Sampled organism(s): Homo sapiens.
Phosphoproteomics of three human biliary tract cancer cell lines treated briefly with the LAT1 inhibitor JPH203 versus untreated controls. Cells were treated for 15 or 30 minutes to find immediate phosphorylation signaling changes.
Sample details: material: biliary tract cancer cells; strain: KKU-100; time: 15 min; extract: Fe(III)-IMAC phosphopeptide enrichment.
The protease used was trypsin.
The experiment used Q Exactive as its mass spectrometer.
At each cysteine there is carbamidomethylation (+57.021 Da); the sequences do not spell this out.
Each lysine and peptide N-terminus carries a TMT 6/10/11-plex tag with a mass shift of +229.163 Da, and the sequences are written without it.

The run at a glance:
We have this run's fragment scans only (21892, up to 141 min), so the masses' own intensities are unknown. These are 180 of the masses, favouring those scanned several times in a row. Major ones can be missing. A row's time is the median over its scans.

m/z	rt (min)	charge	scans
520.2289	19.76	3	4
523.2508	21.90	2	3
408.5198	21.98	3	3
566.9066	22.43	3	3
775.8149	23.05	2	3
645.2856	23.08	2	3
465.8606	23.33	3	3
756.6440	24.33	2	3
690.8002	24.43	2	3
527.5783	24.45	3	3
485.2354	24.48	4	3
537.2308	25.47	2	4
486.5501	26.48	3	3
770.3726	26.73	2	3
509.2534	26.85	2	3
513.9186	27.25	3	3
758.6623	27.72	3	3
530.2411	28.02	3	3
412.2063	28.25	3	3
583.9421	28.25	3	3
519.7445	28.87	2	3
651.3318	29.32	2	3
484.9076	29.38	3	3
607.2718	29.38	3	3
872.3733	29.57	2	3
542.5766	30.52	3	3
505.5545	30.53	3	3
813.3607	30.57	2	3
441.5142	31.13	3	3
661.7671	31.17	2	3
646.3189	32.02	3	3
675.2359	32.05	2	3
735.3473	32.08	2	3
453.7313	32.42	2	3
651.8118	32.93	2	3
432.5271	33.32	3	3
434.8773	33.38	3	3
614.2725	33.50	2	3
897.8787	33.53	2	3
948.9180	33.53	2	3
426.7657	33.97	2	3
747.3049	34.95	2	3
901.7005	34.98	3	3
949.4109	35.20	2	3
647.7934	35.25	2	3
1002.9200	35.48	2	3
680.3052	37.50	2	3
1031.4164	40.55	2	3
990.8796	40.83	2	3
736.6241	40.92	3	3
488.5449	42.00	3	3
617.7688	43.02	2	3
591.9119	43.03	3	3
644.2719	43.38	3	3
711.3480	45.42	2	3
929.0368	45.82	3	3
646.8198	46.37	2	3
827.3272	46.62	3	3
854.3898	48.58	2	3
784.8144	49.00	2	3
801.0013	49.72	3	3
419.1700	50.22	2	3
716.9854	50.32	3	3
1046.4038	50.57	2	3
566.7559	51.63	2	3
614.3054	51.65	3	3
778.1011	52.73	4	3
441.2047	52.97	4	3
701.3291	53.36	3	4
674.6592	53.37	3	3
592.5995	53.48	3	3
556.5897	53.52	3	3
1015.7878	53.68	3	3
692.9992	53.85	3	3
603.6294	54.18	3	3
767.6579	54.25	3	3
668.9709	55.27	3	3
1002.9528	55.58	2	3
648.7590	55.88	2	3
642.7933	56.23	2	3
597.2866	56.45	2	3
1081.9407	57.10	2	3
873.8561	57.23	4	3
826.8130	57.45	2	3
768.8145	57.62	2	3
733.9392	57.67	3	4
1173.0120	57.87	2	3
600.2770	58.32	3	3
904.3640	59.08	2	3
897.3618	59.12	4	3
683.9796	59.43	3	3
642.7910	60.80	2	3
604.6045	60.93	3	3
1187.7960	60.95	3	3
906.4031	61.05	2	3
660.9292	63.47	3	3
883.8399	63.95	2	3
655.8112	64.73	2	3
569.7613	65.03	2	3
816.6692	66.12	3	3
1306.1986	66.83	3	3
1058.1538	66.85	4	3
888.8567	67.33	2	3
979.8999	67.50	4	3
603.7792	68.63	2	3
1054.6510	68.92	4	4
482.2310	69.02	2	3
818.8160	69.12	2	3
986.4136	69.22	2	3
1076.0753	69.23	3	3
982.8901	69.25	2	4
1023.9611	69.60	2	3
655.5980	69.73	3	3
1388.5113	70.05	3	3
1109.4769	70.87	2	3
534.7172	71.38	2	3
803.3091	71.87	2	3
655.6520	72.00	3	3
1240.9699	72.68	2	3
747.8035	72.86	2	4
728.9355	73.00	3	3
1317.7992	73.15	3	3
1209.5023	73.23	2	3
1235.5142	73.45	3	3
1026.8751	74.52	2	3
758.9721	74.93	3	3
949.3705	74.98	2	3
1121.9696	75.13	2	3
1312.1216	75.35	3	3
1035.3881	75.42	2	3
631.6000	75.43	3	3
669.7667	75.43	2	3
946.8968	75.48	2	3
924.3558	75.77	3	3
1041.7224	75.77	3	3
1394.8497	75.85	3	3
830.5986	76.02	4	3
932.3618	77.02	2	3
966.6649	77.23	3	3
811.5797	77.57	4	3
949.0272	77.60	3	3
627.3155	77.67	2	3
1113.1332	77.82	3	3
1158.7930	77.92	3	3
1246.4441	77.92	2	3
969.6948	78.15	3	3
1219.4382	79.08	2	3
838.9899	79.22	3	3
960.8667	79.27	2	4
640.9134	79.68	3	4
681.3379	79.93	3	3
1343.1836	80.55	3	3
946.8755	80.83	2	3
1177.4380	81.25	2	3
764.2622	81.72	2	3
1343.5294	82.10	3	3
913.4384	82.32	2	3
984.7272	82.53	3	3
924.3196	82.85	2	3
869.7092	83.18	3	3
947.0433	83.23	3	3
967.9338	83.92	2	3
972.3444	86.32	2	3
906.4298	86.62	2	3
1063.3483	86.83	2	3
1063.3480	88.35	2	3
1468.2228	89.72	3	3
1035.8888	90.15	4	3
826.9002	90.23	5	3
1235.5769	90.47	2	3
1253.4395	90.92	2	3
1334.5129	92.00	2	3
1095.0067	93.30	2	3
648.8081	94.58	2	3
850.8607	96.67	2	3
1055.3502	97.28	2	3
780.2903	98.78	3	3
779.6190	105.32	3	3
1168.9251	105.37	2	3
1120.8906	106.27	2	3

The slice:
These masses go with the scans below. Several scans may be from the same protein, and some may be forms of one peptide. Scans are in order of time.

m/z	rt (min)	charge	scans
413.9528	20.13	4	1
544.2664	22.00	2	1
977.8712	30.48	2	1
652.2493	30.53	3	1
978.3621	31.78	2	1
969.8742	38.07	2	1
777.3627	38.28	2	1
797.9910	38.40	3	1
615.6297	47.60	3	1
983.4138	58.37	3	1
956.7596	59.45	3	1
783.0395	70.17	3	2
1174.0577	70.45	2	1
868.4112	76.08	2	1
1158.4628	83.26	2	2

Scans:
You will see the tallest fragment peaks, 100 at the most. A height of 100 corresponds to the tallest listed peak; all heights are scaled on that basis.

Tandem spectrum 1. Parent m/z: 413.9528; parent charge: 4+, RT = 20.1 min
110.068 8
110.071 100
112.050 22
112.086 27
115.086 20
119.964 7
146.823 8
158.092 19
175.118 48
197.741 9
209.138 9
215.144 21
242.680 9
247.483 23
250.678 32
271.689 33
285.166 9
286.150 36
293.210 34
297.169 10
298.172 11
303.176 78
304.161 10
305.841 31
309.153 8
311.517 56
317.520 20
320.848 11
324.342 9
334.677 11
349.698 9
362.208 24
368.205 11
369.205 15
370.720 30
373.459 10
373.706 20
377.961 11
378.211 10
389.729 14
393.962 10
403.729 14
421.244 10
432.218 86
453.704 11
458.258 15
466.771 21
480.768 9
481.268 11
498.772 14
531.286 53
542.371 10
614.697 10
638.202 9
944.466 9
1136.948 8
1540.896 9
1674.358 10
ID: RRES(+79.97)M(+15.99)HVEQR, probability 99%
From: Calpain-15 (CAPN15, O75808)
Peak identities:
110.071 Imm-H
112.086 Imm-R-NH3
158.092 y1-NH3
175.118 y1
271.689 b2^2
285.166 y2-H2O
286.150 y2-NH3
303.176 y2
334.677 y5^2
370.720 b4-H3PO4^2
432.218 y3
531.286 y4
542.371 b2

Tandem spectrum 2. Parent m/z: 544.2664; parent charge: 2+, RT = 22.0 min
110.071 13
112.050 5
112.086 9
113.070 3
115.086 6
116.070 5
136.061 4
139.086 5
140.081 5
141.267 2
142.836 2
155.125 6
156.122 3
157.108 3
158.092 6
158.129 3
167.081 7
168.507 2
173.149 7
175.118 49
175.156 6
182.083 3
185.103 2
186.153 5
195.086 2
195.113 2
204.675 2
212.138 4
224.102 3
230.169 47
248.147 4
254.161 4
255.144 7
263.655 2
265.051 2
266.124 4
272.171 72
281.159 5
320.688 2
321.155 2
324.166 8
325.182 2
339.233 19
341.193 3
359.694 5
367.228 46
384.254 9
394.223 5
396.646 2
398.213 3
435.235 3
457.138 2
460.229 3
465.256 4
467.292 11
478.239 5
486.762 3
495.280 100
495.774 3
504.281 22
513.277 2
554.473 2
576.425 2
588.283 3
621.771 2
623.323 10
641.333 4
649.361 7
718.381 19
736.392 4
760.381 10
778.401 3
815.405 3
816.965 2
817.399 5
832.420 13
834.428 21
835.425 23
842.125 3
ID: HQPGS(+79.97)PR, probability 99%
From: Protein YIPF1 (YIPF1, Q9Y548)
Peak identities:
110.071 Imm-H
112.086 Imm-R-NH3
157.108 y1-H2O
158.092 y1-NH3
175.118 y1
230.169 whole tag
254.161 y2-H2O
255.144 y2-NH3
272.171 y2
325.182 b4^2
339.233 a1
341.193 y3-H3PO4
359.694 b5-H3PO4^2
367.228 b1
398.213 y4-H3PO4
467.292 a2
623.323 y6-H3PO4
649.361 b4
718.381 b5-H3PO4

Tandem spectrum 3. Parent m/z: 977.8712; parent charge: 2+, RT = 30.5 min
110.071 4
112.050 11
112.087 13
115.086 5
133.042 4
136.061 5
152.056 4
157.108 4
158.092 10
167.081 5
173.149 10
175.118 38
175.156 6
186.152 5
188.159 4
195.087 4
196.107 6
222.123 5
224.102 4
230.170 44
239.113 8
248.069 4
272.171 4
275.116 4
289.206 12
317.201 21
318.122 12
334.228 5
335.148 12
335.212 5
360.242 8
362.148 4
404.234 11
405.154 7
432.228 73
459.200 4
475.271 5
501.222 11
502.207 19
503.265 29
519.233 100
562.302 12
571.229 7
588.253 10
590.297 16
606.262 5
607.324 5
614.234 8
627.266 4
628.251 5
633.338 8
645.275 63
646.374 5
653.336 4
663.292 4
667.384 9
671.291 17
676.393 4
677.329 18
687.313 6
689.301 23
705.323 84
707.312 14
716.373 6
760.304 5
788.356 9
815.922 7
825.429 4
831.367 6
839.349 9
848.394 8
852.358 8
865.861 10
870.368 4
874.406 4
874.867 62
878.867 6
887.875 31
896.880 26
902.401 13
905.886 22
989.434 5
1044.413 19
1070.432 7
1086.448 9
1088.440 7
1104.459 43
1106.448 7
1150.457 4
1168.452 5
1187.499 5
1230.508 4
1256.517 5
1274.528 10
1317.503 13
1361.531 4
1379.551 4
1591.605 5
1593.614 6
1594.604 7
ID: SDASDM(+15.99)NSDTS(+79.97)PSCR, probability 55% / SDASDM(+15.99)NS(+79.97)DTSPSCR, probability 25% / SDASDM(+15.99)NSDT(+79.97)SPSCR, probability 20%
These differ only in where the modification sits.
From: Proline and serine-rich protein 2 (PROSER2, Q86WR7)
Peak identities (top candidate):
112.087 Imm-R-NH3
133.042 Imm-C(cam)
157.108 y1-H2O
158.092 y1-NH3
175.118 y1
230.170 whole tag
248.069 int(SC)
289.206 a1
317.201 b1
318.122 y2-NH3
335.148 y2
404.234 a2
405.154 y3-NH3
432.228 b2
475.271 a3
501.222 y4-H2O
502.207 y4-NH3
503.265 b3
519.233 y4
562.302 a4
588.253 y5-H3PO4
590.297 b4
677.329 a5
687.313 b5-H2O
689.301 y6-H3PO4
705.323 b5
788.356 b6-CH4SO
852.358 b6
902.401 b7-CH4SO
989.434 b8-CH4SO
1104.459 b9-CH4SO
1150.457 b9-H2O
1168.452 b9

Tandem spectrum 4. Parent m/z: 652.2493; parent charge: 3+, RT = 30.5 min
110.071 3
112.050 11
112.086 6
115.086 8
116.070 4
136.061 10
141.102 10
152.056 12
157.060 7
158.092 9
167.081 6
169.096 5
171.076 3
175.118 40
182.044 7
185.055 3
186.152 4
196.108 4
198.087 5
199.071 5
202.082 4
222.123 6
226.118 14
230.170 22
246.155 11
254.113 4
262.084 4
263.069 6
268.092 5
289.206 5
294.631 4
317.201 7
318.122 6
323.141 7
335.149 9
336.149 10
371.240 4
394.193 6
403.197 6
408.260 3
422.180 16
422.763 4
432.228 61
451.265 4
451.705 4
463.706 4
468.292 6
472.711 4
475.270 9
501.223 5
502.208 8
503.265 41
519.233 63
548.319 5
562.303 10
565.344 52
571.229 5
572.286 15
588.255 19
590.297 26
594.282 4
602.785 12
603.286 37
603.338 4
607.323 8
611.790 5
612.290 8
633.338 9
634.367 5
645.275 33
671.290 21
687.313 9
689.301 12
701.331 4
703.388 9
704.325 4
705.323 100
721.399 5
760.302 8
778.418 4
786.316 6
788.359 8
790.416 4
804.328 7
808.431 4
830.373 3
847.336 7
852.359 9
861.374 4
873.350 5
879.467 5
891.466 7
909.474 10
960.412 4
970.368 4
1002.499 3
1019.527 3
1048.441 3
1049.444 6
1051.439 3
ID: SDASDM(+15.99)NSDTS(+79.97)PSCR, probability 98%
From: Proline and serine-rich protein 2 (PROSER2, Q86WR7)
Peak identities:
112.086 Imm-R-NH3
158.092 y1-NH3
175.118 y1
202.082 int(NS)
230.170 whole tag
262.084 int(M(+15.99)N)
263.069 int(DM(+15.99))
289.206 a1
294.631 y5-H3PO4^2
317.201 b1
318.122 y2-NH3
335.149 y2
422.180 y3
432.228 b2
475.270 a3
501.223 y4-H2O
502.208 y4-NH3
503.265 b3
519.233 y4
562.303 a4
572.286 b4-H2O
588.255 y5-H3PO4
590.297 b4
687.313 b5-H2O
689.301 y6-H3PO4
705.323 b5
788.359 b6-CH4SO
804.328 y7-H3PO4
852.359 b6

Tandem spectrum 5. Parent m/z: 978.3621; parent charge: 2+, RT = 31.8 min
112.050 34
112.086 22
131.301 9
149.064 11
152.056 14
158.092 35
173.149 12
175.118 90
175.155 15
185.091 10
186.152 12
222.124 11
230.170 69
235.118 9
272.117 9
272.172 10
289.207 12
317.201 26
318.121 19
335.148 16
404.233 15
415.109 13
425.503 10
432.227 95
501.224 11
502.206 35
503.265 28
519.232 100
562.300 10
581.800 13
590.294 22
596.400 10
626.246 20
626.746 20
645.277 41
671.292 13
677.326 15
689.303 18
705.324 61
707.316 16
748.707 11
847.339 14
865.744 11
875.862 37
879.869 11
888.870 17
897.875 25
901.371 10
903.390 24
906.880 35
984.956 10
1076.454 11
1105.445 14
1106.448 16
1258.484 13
Against scan 4, the neutral mass is about 0.98 Da heavier. Recurring here: scan 4's b1, b2, b3, b4, b5, y1, y2 and y4.
ID: SDASDM(+15.99)N(+0.98)S(+79.97)DTSPSCR, probability 55% / SDASDM(+15.99)NSDTS(+79.97)PSCR isolated at M+1, probability 15% / SDASDM(+15.99)NS(+79.97)DTSPSCR isolated at M+1, probability 5%
From: Proline and serine-rich protein 2 (PROSER2, Q86WR7), if the peptide is right
Peak identities (top candidate):
112.086 Imm-R-NH3
158.092 y1-NH3
175.118 y1
185.091 int(SP)
230.170 whole tag
289.207 a1
317.201 b1
318.121 y2-NH3
335.148 y2
404.233 a2
432.227 b2
501.224 y4-H2O
502.206 y4-NH3
503.265 b3
519.232 y4
562.300 a4
590.294 b4
677.326 a5
689.303 y6-H2O
705.324 b5
707.316 y6
903.390 b7-CH4SO

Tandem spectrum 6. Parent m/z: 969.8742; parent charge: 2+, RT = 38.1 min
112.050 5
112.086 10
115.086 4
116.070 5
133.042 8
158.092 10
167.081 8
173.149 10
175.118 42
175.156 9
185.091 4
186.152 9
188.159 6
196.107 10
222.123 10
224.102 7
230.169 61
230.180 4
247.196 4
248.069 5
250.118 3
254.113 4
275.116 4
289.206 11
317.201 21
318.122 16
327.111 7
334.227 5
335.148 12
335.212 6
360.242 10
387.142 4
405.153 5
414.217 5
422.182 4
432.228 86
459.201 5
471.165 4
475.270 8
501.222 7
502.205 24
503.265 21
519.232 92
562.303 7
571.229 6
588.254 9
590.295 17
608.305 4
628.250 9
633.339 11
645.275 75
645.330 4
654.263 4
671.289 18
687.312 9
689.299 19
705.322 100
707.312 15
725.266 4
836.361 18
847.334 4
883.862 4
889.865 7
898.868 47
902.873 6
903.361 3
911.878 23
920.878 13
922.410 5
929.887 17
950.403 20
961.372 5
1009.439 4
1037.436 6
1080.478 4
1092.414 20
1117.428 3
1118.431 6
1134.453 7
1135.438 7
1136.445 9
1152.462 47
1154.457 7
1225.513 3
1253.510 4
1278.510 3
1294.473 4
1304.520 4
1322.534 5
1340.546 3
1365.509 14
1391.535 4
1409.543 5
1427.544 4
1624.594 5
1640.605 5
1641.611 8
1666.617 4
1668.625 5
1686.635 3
Relative to scan 4, the neutral mass is about 15.99 Da lighter. Recurring here: scan 4's b2, b3, b4, b5, y1, y2, y3 and y4. Shifted by that mass: scan 4's b6 to 836.361.
ID: SDASDMNSDTS(+79.97)PSCR, probability 99%
From: Proline and serine-rich protein 2 (PROSER2, Q86WR7)
Peak identities:
112.086 Imm-R-NH3
133.042 Imm-C(cam)
158.092 y1-NH3
167.081 int(PS-H2O)
175.118 y1
185.091 int(PS)
230.169 whole tag
248.069 int(SC)
289.206 a1
317.201 b1
318.122 y2-NH3
335.148 y2
405.153 y3-NH3
414.217 b2-H2O
422.182 y3
432.228 b2
475.270 a3
501.222 y4-H2O
502.205 y4-NH3
503.265 b3
519.232 y4
562.303 a4
588.254 y5-H3PO4
590.295 b4
687.312 b5-H2O
689.299 y6-H3PO4
705.322 b5
836.361 b6
920.878 prec-H3PO4^2
922.410 a7
950.403 b7
1009.439 a8
1037.436 b8
1134.453 b9-H2O
1135.438 b9-NH3
1136.445 y10-H3PO4
1152.462 b9
1225.513 a10
1253.510 b10
1322.534 b11-H3PO4
1409.543 y13-H3PO4

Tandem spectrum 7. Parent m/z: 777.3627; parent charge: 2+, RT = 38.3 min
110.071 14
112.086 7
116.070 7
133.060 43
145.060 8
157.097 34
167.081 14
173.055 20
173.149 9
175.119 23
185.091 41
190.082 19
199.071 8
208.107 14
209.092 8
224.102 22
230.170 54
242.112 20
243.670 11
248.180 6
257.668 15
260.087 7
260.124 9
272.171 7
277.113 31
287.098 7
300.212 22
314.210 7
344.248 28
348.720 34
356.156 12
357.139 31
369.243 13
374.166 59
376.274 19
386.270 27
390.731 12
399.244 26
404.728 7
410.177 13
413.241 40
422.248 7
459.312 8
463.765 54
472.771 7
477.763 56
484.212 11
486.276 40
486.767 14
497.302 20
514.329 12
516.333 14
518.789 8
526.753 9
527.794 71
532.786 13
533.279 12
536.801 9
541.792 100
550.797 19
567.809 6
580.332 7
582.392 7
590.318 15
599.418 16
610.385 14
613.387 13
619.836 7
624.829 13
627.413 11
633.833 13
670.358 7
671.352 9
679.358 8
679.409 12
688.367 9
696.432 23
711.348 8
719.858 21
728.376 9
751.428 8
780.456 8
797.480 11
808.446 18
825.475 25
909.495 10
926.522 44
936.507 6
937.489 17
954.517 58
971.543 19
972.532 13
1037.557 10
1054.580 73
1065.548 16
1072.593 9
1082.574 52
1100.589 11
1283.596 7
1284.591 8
ID: RQLS(+79.97)EEQPSGN, probability 99%
From: mRNA (2'-O-methyladenosine-N(6)-)-methyltransferase (PCIF1, Q9H4Z3)
Peak identities:
112.086 Imm-R-NH3
133.060 y1
173.055 y2-NH3
190.082 y2
224.102 int(PSG-H2O)
230.170 whole tag
242.112 int(PSG)
260.087 y3-NH3
277.113 y3
356.156 y4-H2O
357.139 y4-NH3
374.166 y4
386.270 b1
413.241 b5-H3PO4^2
477.763 b6-H3PO4^2
484.212 y5-H2O
497.302 b2-NH3
514.329 b2
526.753 b6^2
541.792 b7-H3PO4^2
590.318 b8-H3PO4^2
599.418 a3
610.385 b3-NH3
627.413 b3
633.833 b9-H3PO4^2
696.432 b4-H3PO4
728.376 prec-H3PO4^2
825.475 b5-H3PO4
954.517 b6-H3PO4
1082.574 b7-H3PO4

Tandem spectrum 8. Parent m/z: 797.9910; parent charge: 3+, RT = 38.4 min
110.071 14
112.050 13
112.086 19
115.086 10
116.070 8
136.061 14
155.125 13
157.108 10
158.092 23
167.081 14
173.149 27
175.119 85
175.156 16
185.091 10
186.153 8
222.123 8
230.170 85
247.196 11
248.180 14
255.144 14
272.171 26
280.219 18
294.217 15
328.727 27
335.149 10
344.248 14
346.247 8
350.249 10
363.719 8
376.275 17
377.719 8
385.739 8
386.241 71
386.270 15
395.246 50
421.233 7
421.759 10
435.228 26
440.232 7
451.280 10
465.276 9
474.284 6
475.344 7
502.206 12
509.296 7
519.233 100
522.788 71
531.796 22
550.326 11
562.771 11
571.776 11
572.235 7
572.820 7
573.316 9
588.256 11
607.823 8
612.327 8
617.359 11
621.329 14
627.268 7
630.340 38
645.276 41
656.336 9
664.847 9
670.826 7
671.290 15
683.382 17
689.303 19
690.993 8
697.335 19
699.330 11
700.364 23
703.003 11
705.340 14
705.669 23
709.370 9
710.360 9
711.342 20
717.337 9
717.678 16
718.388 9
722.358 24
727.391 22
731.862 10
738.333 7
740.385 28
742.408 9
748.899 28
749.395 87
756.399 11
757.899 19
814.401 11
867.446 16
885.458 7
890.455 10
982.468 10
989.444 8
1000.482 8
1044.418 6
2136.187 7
Relative to scan 4, this peptide measures about 437.23 Da heavier. The peaks in common include scan 4's y1, y2 and y4.
ID: KS(+79.97)DASDM(+15.99)NSDTS(+79.97)PSCR, probability 95%
From: Proline and serine-rich protein 2 (PROSER2, Q86WR7)
Peak identities:
112.086 Imm-R-NH3
157.108 y1-H2O
158.092 y1-NH3
175.119 y1
230.170 whole tag
294.217 b1^2
328.727 b2-H3PO4^2
335.149 y2
377.719 b2^2
386.241 b3-H3PO4^2
421.759 b4-H3PO4^2
435.228 b3^2
465.276 b5-H3PO4^2
502.206 y4-NH3
519.233 y4
522.788 b6-H3PO4^2
562.771 b6-H2O^2
571.776 b6^2
588.256 y5-H3PO4
689.303 y6-H3PO4

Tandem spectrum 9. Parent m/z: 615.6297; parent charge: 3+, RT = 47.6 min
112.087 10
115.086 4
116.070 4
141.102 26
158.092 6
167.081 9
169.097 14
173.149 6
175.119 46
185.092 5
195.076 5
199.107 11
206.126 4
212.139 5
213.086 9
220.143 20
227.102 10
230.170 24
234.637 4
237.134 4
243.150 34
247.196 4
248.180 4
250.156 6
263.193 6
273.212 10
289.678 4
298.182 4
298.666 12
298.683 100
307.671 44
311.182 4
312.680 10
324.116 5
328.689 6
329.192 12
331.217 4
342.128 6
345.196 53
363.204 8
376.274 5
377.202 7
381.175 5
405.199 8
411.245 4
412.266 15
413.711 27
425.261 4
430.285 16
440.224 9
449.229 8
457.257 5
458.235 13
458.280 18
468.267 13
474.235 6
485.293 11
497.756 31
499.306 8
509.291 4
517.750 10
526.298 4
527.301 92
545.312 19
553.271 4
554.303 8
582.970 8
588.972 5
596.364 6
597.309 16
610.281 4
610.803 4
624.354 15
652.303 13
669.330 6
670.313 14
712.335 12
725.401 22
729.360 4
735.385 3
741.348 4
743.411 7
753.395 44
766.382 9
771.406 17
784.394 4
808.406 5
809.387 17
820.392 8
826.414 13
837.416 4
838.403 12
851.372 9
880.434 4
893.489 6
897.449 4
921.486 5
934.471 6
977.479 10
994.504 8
ID: DLS(+79.97)PEPAPDEGPRR, probability 99%
From: Bromo adjacent homology domain-containing 1 protein (BAHD1, Q8TBE0)
Peak identities:
112.087 Imm-R-NH3
141.102 int(PA-CO)
158.092 y1-NH3
169.097 int(PA)
175.119 y1
185.092 int(PD-CO)
199.107 int(PE-CO)
206.126 y3-NH3^2
213.086 int(PD)
227.102 int(PE)
230.170 whole tag
234.637 y4-NH3^2
243.150 y4^2
298.666 y5-H2O^2
307.671 y5^2
311.182 int(GPR)
324.116 int(PDE-H2O)
331.217 y2
342.128 int(PDE)
345.196 b1
381.175 int(PAPD)
405.199 y7-NH3^2
411.245 y3-NH3
413.711 y7^2
430.285 a2
440.224 y8-H2O^2
449.229 y8^2
458.280 b2
468.267 y4-NH3
485.293 y4
497.756 y9^2
527.301 b3-H3PO4
553.271 y10-H2O^2
582.970 prec-H3PO4^3
597.309 y5-NH3
610.803 y11^2
624.354 b4-H3PO4
652.303 int(PDEGPR)
712.335 y6-NH3
729.360 y6
753.395 b5-H3PO4
808.406 y7-H2O
809.387 y7-NH3
826.414 y7
851.372 b5
897.449 y8
921.486 b7-H3PO4
977.479 y9-NH3
994.504 y9

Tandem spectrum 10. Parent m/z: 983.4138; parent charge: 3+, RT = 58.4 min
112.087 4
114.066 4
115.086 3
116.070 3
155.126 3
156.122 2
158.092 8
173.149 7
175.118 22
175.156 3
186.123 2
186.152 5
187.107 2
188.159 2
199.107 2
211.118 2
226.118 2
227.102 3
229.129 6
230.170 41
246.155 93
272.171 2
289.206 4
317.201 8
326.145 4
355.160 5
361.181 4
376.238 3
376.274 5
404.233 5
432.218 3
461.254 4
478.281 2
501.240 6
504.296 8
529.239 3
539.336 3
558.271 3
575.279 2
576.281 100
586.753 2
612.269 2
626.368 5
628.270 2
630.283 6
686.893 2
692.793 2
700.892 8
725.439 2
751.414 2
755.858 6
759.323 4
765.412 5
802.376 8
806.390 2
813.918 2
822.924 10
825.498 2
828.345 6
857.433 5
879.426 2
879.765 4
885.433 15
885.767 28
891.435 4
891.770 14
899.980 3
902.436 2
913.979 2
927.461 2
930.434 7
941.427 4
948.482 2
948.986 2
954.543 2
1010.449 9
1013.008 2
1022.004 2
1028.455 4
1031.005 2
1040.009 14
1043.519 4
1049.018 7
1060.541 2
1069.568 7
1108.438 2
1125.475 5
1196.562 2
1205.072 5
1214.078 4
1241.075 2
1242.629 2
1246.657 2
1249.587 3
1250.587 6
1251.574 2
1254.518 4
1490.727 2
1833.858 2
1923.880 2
ID: SSGDPEQIKEDS(+79.97)LS(+79.97)EES(+79.97)ADAR, probability 95%
From: Serine/threonine-protein kinase RIO2 (RIOK2, Q9BVS4)
Peak identities:
112.087 Imm-R-NH3
158.092 y1-NH3
175.118 y1
199.107 int(PE-CO)
227.102 int(PE)
229.129 y2-NH3
230.170 whole tag
246.155 y2
289.206 a1
317.201 b1
355.160 int(PEQ)
361.181 y3
376.238 a2
404.233 b2
432.218 y4
461.254 b3
501.240 y5-H3PO4
558.271 b4-H2O
576.281 b4
630.283 y6-H3PO4
700.892 b9^2
759.323 y7-H3PO4
765.412 b10^2
802.376 b6
813.918 b11-H2O^2
822.924 b11^2
825.498 int(PEQIK)
857.433 b12-H3PO4^2
902.436 a7
913.979 b13-H3PO4^2
930.434 b7
954.543 int(PEQIKE)
1043.519 b8

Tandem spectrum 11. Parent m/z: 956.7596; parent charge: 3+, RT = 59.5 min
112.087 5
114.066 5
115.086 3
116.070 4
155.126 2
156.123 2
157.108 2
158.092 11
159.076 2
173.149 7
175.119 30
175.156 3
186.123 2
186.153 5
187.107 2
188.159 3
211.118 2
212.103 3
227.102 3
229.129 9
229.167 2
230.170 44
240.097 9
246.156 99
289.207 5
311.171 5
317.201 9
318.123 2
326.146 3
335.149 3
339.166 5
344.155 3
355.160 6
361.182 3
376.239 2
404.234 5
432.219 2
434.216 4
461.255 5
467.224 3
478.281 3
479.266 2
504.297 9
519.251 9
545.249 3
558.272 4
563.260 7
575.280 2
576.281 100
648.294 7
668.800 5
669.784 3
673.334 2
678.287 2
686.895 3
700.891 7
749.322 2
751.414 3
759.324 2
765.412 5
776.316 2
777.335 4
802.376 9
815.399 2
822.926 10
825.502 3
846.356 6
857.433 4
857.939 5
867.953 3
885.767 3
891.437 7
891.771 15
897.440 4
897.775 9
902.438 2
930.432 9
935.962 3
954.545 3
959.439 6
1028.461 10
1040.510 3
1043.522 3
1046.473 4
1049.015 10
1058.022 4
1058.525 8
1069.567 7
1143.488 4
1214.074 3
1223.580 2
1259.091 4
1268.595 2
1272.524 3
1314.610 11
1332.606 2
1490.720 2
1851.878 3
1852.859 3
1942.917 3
Compared with scan 10, the neutral mass is about 79.96 Da lighter. Recurring here: scan 10's b8, b9^2, b10^2, b11^2, y1, y2, y3 and y4.
ID: SSGDPEQIKEDS(+79.97)LS(+79.97)EESADAR, probability 99%
From: Serine/threonine-protein kinase RIO2 (RIOK2, Q9BVS4)
Peak identities:
112.087 Imm-R-NH3
157.108 y1-H2O
158.092 y1-NH3
159.076 int(SA)
175.119 y1
227.102 int(PE)
229.129 y2-NH3
230.170 whole tag
246.156 y2
289.207 a1
317.201 b1
344.155 y3-NH3
355.160 int(PEQ)
361.182 y3
376.239 a2
404.234 b2
432.219 y4
461.255 b3
519.251 y5
558.272 b4-H2O
576.281 b4
648.294 y6
673.334 b5
700.891 b9^2
759.324 y7-H2O
765.412 b10^2
777.335 y7
802.376 b6
822.926 b11^2
825.502 int(PEQIK)
846.356 y8-H3PO4
857.433 b12-H3PO4^2
857.939 b12-H3PO4^2 isotope
902.438 a7
930.432 b7
954.545 int(PEQIKE)
959.439 y9-H3PO4
1043.522 b8
1046.473 b14^2

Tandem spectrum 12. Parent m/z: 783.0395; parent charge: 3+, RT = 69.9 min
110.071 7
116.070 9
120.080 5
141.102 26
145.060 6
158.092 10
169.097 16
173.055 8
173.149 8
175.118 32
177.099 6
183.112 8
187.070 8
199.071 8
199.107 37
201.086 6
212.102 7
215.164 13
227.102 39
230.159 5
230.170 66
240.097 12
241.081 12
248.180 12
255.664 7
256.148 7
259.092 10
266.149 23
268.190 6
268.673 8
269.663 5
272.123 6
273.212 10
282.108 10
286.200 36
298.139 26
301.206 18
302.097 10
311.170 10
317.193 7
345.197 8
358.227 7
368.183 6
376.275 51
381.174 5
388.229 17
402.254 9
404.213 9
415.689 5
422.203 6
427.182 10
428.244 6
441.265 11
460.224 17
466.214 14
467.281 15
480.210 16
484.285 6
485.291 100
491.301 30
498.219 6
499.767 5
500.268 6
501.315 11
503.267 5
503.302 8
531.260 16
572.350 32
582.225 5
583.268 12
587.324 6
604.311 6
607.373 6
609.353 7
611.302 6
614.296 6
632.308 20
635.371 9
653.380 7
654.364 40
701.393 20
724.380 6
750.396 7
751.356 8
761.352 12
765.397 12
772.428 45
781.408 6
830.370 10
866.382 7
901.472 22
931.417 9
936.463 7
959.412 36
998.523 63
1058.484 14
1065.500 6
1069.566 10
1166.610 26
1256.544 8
ID: ATT(+79.97)PADGEEPAPEAEALAAAR, probability 98%
From: EKC/KEOPS complex subunit TP53RK (TP53RK, Q96S44)
Peak identities:
158.092 y1-NH3
175.118 y1
230.170 whole tag
266.149 int(PAP)
272.123 int(AEA)
273.212 a1
298.139 int(EPA)
301.206 b1
302.097 int(DGE)
317.193 y3
388.229 y4
402.254 b2
427.182 int(EEPA)
484.285 y5-NH3
485.291 b3-H3PO4
498.219 int(PEAEA)
499.767 y10^2
500.268 y10^2 isotope
501.315 y5
572.350 y6
583.268 b3
611.302 int(PEAEAL)
653.380 b5-H3PO4
701.393 y7
751.356 b5
772.428 y8
866.382 b6
901.472 y9
998.523 y10
1069.566 y11
1166.610 y12

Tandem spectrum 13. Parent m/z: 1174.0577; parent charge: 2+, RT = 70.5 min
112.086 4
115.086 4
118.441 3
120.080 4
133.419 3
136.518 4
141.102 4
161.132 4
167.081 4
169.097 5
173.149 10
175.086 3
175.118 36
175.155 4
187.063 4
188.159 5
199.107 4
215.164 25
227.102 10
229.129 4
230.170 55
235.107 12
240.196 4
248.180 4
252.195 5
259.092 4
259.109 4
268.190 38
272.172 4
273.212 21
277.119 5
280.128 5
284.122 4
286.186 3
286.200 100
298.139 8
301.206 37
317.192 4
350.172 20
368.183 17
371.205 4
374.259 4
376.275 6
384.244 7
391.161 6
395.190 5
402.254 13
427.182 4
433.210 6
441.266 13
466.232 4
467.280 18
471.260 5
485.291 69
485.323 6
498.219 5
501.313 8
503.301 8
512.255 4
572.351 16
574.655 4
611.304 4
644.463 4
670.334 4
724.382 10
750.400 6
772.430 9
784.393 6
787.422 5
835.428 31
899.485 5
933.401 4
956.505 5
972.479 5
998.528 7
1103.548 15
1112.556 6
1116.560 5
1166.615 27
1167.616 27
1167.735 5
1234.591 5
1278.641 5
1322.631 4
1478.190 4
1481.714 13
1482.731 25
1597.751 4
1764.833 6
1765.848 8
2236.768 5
Same neutral mass as scan 12, at another charge. Shared peaks include that scan's b2, y1, y3, y5, y6, y8, y10 and y12.
ID: ATT(+79.97)PADGEEPAPEAEALAAAR, probability 99%
From: EKC/KEOPS complex subunit TP53RK (TP53RK, Q96S44)
Peak identities:
112.086 Imm-R-NH3
175.118 y1
229.129 y2-NH3
230.170 whole tag
273.212 a1
280.128 int(EPA-H2O)
284.122 int(PAD)
298.139 int(EPA)
301.206 b1
317.192 y3
371.205 y4-NH3
374.259 a2
384.244 b2-H2O
395.190 int(EPAP)
402.254 b2
427.182 int(EEPA)
466.232 int(PAPEA)
485.291 b3-H3PO4
498.219 int(PEAEA)
501.313 y5
572.351 y6
611.304 int(PEAEAL)
772.430 y8
998.528 y10
1166.615 y12
1167.616 y12 isotope
1481.714 y15
1764.833 y18
1765.848 y18 isotope

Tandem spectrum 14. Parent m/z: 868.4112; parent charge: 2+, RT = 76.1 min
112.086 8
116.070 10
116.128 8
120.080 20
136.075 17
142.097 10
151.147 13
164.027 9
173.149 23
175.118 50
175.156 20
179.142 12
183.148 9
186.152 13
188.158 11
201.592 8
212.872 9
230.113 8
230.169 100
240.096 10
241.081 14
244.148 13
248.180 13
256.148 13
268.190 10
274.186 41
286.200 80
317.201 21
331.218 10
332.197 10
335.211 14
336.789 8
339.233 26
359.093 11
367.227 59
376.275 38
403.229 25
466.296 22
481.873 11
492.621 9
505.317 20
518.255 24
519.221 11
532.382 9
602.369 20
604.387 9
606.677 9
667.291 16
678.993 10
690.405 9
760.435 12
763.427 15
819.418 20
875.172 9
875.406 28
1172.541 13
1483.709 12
ID: HVLS(+79.97)DLEDDEVR, probability 99%
From: Ninein (NIN, Q8N4C6)
Peak identities:
112.086 Imm-R-NH3
175.118 y1
230.169 whole tag
274.186 y2
339.233 a1
367.227 b1
403.229 y3
466.296 b2
518.255 y4
667.291 b9^2
763.427 b5-H3PO4
819.418 prec-H3PO4^2
875.406 y7
1172.541 y10-H3PO4

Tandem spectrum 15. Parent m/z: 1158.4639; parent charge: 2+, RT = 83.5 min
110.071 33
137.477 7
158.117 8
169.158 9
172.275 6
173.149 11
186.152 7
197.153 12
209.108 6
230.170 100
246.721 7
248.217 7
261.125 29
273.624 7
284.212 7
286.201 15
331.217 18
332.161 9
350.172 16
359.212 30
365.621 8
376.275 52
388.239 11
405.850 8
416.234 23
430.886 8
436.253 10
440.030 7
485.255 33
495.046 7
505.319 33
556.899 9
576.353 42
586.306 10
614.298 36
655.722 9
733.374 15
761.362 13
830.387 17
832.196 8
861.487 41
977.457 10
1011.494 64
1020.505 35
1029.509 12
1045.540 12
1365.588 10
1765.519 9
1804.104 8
ID: EGS(+79.97)EFS(+79.97)FS(+79.97)DGEVAEK, probability 98%
From: Serine/threonine-protein kinase RIO2 (RIOK2, Q9BVS4)
Peak identities:
230.170 whole tag
331.217 a1
359.212 b1
376.275 y1
388.239 a2
416.234 b2
485.255 b3-H3PO4
505.319 y2
576.353 y3
614.298 b4-H3PO4
761.362 b5-H3PO4
861.487 y6
1045.540 y8-H3PO4

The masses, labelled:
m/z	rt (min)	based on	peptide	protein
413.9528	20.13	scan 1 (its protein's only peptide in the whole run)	RRES(+79.97)M(+15.99)HVEQR	CAPN15 (rests on one peptide)
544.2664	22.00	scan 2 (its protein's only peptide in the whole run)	HQPGS(+79.97)PR	YIPF1 (rests on one peptide)
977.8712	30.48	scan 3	SDASDM(+15.99)NSDTS(+79.97)PSCR (site uncertain)	PROSER2
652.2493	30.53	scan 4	SDASDM(+15.99)NSDTS(+79.97)PSCR	PROSER2
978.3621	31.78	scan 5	SDASDM(+15.99)N(+0.98)S(+79.97)DTSPSCR (uncertain)	PROSER2, if the peptide is right
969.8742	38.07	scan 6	SDASDMNSDTS(+79.97)PSCR	PROSER2
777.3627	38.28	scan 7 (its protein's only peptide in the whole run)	RQLS(+79.97)EEQPSGN	PCIF1 (rests on one peptide)
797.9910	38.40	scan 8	KS(+79.97)DASDM(+15.99)NSDTS(+79.97)PSCR	PROSER2
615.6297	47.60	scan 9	DLS(+79.97)PEPAPDEGPRR	BAHD1
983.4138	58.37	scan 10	SSGDPEQIKEDS(+79.97)LS(+79.97)EES(+79.97)ADAR	RIOK2
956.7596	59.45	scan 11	SSGDPEQIKEDS(+79.97)LS(+79.97)EESADAR	RIOK2
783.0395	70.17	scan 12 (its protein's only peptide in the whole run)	ATT(+79.97)PADGEEPAPEAEALAAAR	TP53RK (rests on one peptide)
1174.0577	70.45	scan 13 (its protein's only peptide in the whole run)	ATT(+79.97)PADGEEPAPEAEALAAAR	TP53RK (rests on one peptide)
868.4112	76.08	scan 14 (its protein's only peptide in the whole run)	HVLS(+79.97)DLEDDEVR	NIN (rests on one peptide)
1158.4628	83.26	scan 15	EGS(+79.97)EFS(+79.97)FS(+79.97)DGEVAEK	RIOK2

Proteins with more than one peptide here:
- Scans 3, 4, 6 and 8: 2 peptides of Proline and serine-rich protein 2 (PROSER2, Q86WR7). These scans cover residues 7-22 of its 435 residues. Scan 5 may belong here too.
- Scans 10, 11 and 15: 2 peptides of Serine/threonine-protein kinase RIO2 (RIOK2, Q9BVS4). These scans cover residues 330-344 and 369-389 of its 552 residues.